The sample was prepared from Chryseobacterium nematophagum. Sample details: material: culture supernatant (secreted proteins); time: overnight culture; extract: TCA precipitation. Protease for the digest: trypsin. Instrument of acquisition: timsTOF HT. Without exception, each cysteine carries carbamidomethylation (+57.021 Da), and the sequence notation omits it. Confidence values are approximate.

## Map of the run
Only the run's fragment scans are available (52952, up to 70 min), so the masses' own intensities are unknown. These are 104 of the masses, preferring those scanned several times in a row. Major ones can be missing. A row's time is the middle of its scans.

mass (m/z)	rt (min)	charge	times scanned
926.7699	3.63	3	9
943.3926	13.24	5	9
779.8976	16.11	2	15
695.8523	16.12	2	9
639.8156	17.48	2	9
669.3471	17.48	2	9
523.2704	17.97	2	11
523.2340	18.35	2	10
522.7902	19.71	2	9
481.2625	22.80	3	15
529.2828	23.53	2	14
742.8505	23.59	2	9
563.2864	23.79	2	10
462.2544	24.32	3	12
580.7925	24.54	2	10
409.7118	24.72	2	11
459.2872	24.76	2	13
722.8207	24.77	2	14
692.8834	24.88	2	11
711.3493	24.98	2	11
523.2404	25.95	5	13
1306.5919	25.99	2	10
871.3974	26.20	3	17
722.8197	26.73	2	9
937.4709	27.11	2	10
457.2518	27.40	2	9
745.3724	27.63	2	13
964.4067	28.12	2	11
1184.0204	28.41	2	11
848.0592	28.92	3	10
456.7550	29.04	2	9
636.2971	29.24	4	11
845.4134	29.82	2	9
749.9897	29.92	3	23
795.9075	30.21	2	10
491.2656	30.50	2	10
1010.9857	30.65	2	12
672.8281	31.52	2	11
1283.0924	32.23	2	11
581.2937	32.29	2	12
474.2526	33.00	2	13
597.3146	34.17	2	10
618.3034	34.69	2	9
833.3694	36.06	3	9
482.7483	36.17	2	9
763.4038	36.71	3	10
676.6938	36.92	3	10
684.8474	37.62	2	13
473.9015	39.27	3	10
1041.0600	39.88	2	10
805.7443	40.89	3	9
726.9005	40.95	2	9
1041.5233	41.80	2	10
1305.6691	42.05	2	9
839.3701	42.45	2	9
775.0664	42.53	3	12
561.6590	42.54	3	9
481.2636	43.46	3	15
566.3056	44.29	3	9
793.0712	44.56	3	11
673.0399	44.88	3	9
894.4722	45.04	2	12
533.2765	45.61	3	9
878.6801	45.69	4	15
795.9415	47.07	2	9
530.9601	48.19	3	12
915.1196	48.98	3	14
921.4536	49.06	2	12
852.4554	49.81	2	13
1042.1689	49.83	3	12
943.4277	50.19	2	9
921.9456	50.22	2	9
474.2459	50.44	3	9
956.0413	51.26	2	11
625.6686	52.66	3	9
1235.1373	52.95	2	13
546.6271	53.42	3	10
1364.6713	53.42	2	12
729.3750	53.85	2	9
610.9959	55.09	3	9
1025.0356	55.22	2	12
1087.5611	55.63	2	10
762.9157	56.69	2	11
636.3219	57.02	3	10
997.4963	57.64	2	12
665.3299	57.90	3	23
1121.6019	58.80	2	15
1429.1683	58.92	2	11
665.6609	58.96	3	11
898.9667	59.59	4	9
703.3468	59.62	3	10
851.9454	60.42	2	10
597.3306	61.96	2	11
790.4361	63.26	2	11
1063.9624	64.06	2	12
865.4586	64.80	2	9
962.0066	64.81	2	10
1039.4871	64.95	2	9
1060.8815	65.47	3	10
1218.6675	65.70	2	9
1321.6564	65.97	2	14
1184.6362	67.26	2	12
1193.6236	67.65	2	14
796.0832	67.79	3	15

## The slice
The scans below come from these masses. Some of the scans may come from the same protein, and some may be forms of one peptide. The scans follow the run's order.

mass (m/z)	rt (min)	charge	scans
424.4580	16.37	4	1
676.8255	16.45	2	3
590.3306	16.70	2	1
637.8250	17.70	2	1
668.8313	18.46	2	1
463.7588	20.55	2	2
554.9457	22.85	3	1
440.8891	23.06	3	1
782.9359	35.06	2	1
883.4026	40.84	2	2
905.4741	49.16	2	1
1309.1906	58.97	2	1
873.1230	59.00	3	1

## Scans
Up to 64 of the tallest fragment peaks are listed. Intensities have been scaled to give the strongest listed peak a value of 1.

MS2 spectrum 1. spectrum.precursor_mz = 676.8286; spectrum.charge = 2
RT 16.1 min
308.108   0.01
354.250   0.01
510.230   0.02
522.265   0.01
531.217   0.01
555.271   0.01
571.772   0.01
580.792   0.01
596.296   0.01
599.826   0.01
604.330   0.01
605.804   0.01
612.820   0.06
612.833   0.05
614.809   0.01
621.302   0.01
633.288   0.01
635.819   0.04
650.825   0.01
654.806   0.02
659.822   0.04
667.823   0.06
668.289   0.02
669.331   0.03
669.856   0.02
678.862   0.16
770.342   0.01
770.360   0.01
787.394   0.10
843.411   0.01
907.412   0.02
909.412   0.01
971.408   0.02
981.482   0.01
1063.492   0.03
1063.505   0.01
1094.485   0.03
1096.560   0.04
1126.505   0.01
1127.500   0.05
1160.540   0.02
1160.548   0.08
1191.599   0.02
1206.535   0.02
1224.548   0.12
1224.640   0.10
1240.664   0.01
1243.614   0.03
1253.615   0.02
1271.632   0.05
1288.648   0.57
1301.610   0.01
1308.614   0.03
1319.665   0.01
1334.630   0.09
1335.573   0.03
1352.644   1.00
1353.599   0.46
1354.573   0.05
Ranked matches:
- KPGVHM[Oxidation]TM[Oxidation]TYR 0.90
Interpreted peaks:
precursor: 1352.644
y10: 1224.548
y10-CH4SO: 1160.548
precursor-H2O++: 667.823
y9: 1127.500
y7-CH4SO: 907.412
b10-H2O: 1160.540
y7: 971.408
y10-H2O: 1206.535
y9-CH4SO: 1063.505
y4-CH4SO: 522.265

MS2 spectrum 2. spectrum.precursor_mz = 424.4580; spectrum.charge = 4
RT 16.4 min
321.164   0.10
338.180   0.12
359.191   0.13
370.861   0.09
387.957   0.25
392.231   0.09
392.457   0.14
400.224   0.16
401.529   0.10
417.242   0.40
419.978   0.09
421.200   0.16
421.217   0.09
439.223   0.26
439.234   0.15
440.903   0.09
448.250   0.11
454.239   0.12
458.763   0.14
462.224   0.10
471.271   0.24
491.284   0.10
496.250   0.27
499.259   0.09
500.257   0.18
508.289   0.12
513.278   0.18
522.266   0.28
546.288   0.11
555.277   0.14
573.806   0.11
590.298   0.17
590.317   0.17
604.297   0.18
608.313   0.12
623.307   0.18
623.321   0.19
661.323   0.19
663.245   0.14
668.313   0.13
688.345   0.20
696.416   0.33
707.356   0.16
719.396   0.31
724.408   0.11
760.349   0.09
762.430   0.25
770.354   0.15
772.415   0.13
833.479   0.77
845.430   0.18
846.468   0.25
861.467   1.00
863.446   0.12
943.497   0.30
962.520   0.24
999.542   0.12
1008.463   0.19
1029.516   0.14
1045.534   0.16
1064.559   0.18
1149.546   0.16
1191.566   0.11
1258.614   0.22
Ranked matches:
- ADRKPGVHM[Oxidation]TM[Oxidation]TYR 0.90
Interpreted peaks:
b8: 861.467
a7: 696.416
y4-CH4SO: 522.266
b9-NH3++: 496.250
b4: 471.271
y3: 439.234
b10++: 555.277
y11-NH3++: 668.313
b4-NH3: 454.239
b6-NH3: 608.313
y2: 338.180
b7: 724.408
y3-H2O: 421.217

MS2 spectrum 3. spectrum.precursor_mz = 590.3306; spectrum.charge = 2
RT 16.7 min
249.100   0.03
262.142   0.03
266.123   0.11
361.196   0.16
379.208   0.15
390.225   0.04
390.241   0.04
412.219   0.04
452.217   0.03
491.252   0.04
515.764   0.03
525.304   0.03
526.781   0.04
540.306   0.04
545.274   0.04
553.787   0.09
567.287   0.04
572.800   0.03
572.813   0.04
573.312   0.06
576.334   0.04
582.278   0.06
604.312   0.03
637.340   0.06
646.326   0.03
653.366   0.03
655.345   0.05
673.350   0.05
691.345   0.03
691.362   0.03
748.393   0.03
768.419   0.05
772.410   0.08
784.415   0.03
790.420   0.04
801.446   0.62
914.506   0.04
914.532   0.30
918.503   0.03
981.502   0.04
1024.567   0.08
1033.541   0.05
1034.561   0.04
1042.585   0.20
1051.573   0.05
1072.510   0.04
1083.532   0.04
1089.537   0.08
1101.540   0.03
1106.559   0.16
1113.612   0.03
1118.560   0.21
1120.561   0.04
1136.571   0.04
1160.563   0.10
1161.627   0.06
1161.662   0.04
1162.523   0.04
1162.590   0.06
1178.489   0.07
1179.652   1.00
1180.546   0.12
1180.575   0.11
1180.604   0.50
Ranked matches:
- HQIPQSVKDK 0.99
Interpreted peaks:
precursor: 1179.652
y7: 801.446
y8: 914.532
y9: 1042.585
b3-H2O: 361.196
b3: 379.208
b2: 266.123
y9-H2O: 1024.567
b7-H2O: 772.410
b6-H2O: 673.350
internal-PQSVKD: 655.345
b9: 1033.541
b7: 790.420
internal-PQSV: 412.219
y3: 390.241
y5: 576.334
b8: 918.503
y2: 262.142
b2-NH3: 249.100
y7-NH3: 784.415
b5: 604.312
b6: 691.345

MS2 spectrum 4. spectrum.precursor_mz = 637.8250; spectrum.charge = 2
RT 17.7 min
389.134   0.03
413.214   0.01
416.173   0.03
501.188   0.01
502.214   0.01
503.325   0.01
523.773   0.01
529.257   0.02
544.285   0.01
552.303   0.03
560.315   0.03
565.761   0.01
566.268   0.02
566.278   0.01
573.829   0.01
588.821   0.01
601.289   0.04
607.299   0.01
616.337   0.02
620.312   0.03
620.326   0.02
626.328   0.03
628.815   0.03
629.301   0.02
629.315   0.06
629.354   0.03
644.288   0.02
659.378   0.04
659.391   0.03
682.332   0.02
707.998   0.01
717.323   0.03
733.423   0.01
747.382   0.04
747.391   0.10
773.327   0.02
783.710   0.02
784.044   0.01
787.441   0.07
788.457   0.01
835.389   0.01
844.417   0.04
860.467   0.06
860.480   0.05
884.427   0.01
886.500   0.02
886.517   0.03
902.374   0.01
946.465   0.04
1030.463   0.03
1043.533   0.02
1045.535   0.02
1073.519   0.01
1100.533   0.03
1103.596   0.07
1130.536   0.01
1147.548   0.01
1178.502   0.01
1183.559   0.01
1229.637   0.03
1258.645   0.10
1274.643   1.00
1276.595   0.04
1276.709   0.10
Ranked matches: not identified

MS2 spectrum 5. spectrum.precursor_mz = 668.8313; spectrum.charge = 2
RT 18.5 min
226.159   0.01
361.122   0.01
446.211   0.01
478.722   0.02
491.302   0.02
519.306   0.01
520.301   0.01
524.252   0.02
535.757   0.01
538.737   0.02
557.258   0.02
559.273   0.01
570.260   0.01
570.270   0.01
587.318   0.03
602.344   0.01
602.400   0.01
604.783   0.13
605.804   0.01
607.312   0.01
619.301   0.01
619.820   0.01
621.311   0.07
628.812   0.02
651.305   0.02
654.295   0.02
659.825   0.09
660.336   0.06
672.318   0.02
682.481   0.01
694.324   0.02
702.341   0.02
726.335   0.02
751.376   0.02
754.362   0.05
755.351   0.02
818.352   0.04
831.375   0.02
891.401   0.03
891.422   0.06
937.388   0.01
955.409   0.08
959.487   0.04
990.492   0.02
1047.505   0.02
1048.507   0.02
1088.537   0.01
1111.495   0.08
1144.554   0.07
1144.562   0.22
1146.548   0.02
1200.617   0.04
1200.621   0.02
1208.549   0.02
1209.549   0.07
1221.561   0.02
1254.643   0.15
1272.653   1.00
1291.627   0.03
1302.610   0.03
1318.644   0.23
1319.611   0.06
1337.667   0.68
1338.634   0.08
Against scan 1, this peptide measures about 15.99 Da lighter. Moved by the same mass: that scan's y7 to 955.409, y9 to 1111.495, y10 to 1208.549.
Ranked matches:
- KPGVHM[Oxidation]TMTYR 0.90
Interpreted peaks:
y10++: 604.783
precursor-H2O++: 659.825
y9: 1111.495
y7: 955.409
y10-CH4SO: 1144.554
y6: 818.352
y9-CH4SO isotope: 1048.507
y5-NH3: 654.295
y9-CH4SO: 1047.505
y10: 1208.549
y7-H2O: 937.388
b5: 519.306
b6-CH4SO: 602.344
b2: 226.159
y4: 570.270
Further peaks fit a co-eluting peptide: HIQKEDVPSER [z=2] - y5 587.318, y6 702.341, b6 751.376, y10 1200.621

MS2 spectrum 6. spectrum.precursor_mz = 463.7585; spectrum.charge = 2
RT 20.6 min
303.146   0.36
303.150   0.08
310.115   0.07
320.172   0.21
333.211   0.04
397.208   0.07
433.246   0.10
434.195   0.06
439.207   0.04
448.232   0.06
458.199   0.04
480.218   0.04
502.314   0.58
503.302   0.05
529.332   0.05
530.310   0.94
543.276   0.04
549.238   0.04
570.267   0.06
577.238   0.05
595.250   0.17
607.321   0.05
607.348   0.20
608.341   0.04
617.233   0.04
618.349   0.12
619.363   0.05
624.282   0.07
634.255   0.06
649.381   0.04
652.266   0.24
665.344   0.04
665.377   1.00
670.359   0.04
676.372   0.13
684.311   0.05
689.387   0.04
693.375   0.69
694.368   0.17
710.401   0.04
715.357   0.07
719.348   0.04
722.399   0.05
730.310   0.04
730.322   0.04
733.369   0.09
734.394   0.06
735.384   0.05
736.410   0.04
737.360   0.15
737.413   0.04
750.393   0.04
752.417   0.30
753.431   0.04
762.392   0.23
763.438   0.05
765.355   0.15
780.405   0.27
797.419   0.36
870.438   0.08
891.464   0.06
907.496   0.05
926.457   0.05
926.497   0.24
Ranked matches:
- YRPIYSK 0.98
Interpreted peaks:
a5: 665.377
b4: 530.310
b5: 693.375
a4: 502.314
b2-NH3: 303.146
b6: 780.405
b6-H2O: 762.392
b2: 320.172
y5: 607.348
y3: 397.208
y6: 763.438

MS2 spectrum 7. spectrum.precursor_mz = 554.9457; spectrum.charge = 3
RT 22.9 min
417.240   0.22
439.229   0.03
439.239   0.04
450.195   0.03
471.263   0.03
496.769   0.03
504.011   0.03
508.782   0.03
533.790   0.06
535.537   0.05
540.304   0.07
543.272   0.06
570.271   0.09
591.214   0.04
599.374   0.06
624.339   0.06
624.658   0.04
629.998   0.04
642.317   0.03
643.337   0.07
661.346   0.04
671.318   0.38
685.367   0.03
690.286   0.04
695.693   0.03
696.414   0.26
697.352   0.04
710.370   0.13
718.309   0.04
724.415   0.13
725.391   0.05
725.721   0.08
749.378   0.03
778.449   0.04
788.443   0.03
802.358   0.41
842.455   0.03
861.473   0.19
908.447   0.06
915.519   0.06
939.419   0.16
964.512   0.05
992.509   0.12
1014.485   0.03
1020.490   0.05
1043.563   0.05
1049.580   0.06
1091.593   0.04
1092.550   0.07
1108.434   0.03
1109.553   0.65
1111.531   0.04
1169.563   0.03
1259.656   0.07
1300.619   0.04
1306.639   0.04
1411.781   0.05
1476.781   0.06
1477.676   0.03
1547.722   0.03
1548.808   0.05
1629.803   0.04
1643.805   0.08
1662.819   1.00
Against scan 2, the neutral mass is about 31.99 Da lighter. The peaks in common include that scan's b4, b7, b8 and y3.
Ranked matches:
- ADRKPGVHMTMTYR 0.99
Interpreted peaks:
precursor: 1662.819
y6: 802.358
y5: 671.318
a7: 696.414
b8: 861.473
y7: 939.419
b7: 724.415
b9: 992.509
y4: 570.271
y12: 1476.781
y8-H2O: 1020.490
a9: 964.512
b4: 471.263
y3: 439.229

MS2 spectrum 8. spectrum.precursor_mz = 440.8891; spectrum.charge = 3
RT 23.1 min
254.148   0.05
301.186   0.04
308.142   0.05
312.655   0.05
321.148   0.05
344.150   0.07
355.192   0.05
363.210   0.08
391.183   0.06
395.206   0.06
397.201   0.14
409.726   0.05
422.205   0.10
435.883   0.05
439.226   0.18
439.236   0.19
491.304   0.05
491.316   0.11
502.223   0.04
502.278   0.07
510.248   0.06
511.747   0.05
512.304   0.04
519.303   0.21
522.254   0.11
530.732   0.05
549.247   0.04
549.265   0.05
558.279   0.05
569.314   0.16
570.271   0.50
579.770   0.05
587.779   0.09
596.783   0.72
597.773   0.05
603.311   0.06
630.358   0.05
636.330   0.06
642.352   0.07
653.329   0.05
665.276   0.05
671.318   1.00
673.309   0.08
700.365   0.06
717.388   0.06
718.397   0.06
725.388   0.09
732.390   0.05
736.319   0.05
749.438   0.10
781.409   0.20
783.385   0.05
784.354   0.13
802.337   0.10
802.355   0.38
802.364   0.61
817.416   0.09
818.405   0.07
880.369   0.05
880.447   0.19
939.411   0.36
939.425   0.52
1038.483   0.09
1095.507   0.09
Against scan 5, the neutral mass is about 16.00 Da lighter. The peaks in common include scan 5's b5 and y4. Shifted by that mass, divided by the ion's charge: scan 5's y6 to 802.355, y7 to 939.411, y9 to 1095.507, y10++ to 596.783.
Ranked matches:
- KPGVHMTMTYR 0.99
Interpreted peaks:
y5: 671.318
y10++: 596.783
y4: 570.271
y6: 802.355
y7: 939.411
b5: 519.303
y3: 439.226
y6-H2O: 784.354
y3-NH3: 422.205
y10-H2O++: 587.779
y9: 1095.507
y8: 1038.483
b5-NH3: 502.278
internal-PGV: 254.148
a5: 491.304

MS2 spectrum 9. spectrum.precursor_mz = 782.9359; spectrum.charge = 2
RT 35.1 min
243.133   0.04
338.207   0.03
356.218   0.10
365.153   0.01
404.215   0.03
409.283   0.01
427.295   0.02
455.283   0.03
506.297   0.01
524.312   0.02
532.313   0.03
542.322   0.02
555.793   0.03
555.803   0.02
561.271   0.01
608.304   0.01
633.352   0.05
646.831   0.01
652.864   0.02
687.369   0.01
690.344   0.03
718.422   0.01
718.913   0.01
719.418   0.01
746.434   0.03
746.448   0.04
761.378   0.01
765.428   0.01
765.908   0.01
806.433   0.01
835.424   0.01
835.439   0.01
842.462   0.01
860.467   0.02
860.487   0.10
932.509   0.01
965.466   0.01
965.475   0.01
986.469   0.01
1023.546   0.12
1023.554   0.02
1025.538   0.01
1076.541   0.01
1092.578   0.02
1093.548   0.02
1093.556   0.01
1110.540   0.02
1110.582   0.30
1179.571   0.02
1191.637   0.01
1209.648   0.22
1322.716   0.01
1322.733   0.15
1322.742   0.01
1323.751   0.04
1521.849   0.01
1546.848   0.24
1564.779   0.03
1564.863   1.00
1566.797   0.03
Ranked matches:
- ELLVSYNLTKQEK 0.99
Interpreted peaks:
precursor: 1564.863
y9: 1110.582
y10: 1209.648
y11: 1322.733
y8: 1023.546
y7: 860.487
b3: 356.218
y5: 633.352
b2: 243.133
y4: 532.313
y3: 404.215
b4: 455.283
y6: 746.434
y9++: 555.793
b3-H2O: 338.207
b5-H2O: 524.312
a4: 427.295
y11-H2O++: 652.864
y9-H2O: 1092.578
b5: 542.322
y9-NH3: 1093.548
b6-H2O: 687.369
y10-H2O: 1191.637
y12++: 718.422
y7-H2O: 842.462
b8: 932.509

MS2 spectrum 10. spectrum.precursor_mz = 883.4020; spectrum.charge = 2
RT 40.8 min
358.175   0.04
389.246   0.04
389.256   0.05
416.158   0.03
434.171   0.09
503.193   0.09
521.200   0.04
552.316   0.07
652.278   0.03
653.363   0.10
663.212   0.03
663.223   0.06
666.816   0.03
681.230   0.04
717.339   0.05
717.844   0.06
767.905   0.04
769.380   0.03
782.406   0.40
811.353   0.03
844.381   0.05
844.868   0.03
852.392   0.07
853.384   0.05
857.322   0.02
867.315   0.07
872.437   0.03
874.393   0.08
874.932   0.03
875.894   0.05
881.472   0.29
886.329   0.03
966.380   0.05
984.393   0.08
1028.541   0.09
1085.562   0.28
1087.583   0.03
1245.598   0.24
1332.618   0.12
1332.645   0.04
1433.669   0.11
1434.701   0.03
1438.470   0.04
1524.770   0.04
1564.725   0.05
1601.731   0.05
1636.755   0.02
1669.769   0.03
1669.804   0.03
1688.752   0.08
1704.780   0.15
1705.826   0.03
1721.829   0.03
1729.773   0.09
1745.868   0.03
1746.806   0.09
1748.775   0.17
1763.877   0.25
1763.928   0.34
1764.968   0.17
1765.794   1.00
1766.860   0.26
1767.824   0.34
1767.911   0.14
Ranked matches:
- GSGMTSCGFVETYTIR 0.99
Interpreted peaks:
precursor: 1765.794
y6: 782.406
y7: 881.472
y9: 1085.562
y10: 1245.598
y11: 1332.618
y12: 1433.669
y5: 653.363
y8: 1028.541
b6-H2O: 503.193
b5: 434.171
b10: 984.393
precursor-H2O++: 874.393
y4: 552.316
b9-H2O: 867.315
b7-H2O: 663.223
y12++ isotope: 717.844
y12++: 717.339
y13: 1564.725
b10-H2O: 966.380
b7: 681.230
b6: 521.200
y3: 389.246
b5-H2O: 416.158
y11++: 666.816

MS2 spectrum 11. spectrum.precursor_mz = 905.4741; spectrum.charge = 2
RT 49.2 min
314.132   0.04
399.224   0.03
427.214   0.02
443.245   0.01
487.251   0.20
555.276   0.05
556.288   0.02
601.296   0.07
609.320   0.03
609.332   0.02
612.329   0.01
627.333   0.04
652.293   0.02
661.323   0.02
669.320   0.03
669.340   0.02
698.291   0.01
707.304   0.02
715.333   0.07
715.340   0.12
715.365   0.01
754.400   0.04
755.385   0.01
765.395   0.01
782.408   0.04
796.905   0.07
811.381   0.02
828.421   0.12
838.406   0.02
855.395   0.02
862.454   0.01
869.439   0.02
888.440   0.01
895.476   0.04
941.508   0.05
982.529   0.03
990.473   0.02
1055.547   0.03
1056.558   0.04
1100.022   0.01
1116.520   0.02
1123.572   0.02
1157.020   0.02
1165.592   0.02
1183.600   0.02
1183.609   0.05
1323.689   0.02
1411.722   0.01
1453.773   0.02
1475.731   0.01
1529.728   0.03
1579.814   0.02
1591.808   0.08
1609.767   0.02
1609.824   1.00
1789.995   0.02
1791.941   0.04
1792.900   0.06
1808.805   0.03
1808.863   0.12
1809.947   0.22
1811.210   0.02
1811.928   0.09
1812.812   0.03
Ranked matches:
- SLPTDLQNLINNPENK 0.99
Interpreted peaks:
y14: 1609.824
precursor: 1809.947
y4: 487.251
y6: 715.340
y7: 828.421
y14-H2O: 1591.808
y14-NH3++: 796.905
y5: 601.296
y10: 1183.609
y8: 941.508
internal-PTDLQ: 555.276
b6: 627.333
y9 isotope: 1056.558
y9: 1055.547
b6-H2O: 609.320
b4: 399.224
internal-PTDLQN: 669.320
b9: 982.529
b12: 1323.689
b8: 869.439
y10-H2O: 1165.592
b7: 755.385
y12: 1411.722

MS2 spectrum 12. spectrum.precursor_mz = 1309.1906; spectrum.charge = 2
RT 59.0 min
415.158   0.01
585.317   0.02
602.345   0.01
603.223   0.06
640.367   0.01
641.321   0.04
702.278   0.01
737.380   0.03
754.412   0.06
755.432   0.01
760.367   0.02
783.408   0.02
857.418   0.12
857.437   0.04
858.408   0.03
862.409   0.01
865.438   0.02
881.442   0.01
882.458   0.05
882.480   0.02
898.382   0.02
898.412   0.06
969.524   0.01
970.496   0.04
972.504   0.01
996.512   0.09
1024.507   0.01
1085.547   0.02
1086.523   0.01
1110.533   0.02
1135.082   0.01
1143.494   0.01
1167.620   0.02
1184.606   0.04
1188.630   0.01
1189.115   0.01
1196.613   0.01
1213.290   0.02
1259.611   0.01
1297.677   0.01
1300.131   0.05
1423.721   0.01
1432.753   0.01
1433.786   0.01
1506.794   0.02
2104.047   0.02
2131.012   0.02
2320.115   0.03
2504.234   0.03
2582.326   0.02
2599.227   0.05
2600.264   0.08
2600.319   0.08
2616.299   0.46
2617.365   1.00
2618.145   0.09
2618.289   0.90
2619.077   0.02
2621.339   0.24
Ranked matches:
- NLNDALIQNPNLLVDIPCNELPK 0.90
Interpreted peaks:
precursor: 2617.365
y7: 857.418
b9: 996.512
b7: 754.412
b8: 882.458
y10: 1184.606
b6: 641.321
y8: 970.496
b7-NH3: 737.380
y9: 1085.547
y6: 760.367
b8-NH3: 865.438
y13-H2O: 1506.794
b13: 1433.786
y11: 1297.677

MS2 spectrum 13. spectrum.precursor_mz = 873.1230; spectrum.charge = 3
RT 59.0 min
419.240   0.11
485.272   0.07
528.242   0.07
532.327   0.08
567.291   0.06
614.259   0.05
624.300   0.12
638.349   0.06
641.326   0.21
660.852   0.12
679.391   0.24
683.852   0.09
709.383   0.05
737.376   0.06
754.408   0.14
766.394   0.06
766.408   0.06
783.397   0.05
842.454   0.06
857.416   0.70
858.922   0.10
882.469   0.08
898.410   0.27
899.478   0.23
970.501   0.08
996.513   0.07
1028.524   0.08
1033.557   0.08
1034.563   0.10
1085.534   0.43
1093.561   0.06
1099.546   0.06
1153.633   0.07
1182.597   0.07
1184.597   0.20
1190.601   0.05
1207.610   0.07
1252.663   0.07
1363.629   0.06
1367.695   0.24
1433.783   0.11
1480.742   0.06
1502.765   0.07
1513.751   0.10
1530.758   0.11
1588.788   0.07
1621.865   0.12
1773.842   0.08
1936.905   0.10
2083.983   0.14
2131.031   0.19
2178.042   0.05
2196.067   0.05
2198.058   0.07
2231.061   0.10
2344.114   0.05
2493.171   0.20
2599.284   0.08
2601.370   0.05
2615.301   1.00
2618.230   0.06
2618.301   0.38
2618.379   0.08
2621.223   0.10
The same neutral mass as scan 12, in a different charge state and at about the same time. Recurring here: scan 12's b7, b8, b9, b13, y7, y8, y9 and y10.
Ranked matches:
- NLNDALIQNPNLLVDIPCNELPK 0.99
Interpreted peaks:
y7: 857.416
y9: 1085.534
b6: 641.326
y10: 1184.597
b7: 754.408
b6-NH3: 624.300
y14: 1621.865
b13: 1433.783
y8: 970.501
b8: 882.469
b9: 996.513
b11: 1207.610
b5: 528.242
b7-NH3: 737.376
b10: 1093.561
internal-PCNEL: 614.259
Further peaks fit a co-eluting peptide: IKENPGPLGQFADYGEGYFIFPR [z=3] - y3 419.240, b4 485.272, y4 532.327, y5 679.391, y6 842.454, y7 899.478, y8 1028.524, b10 1034.563, b12 1252.663, y11 1363.629, b13 1367.695, b14 1530.758, b17 1773.842, b18 1936.905, b19 2083.983, y19 2131.031

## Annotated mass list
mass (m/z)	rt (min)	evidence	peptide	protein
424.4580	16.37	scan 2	ADRKPGVHM[Oxidation]TM[Oxidation]TYR	Uncharacterized protein (A0A3M7L8Y0)
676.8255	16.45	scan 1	KPGVHM[Oxidation]TM[Oxidation]TYR	Uncharacterized protein (A0A3M7L8Y0)
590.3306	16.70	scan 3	HQIPQSVKDK	Uncharacterized protein (A0A3M7L8Y0)
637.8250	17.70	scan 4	unknown	-
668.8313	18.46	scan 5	KPGVHM[Oxidation]TMTYR	Uncharacterized protein (A0A3M7L8Y0)
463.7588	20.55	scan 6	YRPIYSK	Uncharacterized protein (A0A3M7L8Y0)
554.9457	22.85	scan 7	ADRKPGVHMTMTYR	Uncharacterized protein (A0A3M7L8Y0)
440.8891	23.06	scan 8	KPGVHMTMTYR	Uncharacterized protein (A0A3M7L8Y0)
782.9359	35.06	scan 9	ELLVSYNLTKQEK	Uncharacterized protein (A0A3M7L8Y0)
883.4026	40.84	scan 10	GSGMTSCGFVETYTIR	Uncharacterized protein (A0A3M7L8Y0)
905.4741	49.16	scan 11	SLPTDLQNLINNPENK	Uncharacterized protein (A0A3M7L8Y0)
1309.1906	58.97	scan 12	NLNDALIQNPNLLVDIPCNELPK	Uncharacterized protein (A0A3M7L8Y0)
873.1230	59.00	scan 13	NLNDALIQNPNLLVDIPCNELPK	Uncharacterized protein (A0A3M7L8Y0)

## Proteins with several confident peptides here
- Scans 1, 2, 3, 5, 6, 7, 8, 9, 10, 11, 12 and 13: 8 peptides of Uncharacterized protein (D1632_12735, A0A3M7L8Y0). These scans cover residues 104-116, 147-162, 187-200, 277-292, 361-383, 390-399 and 612-618 of its 635 residues.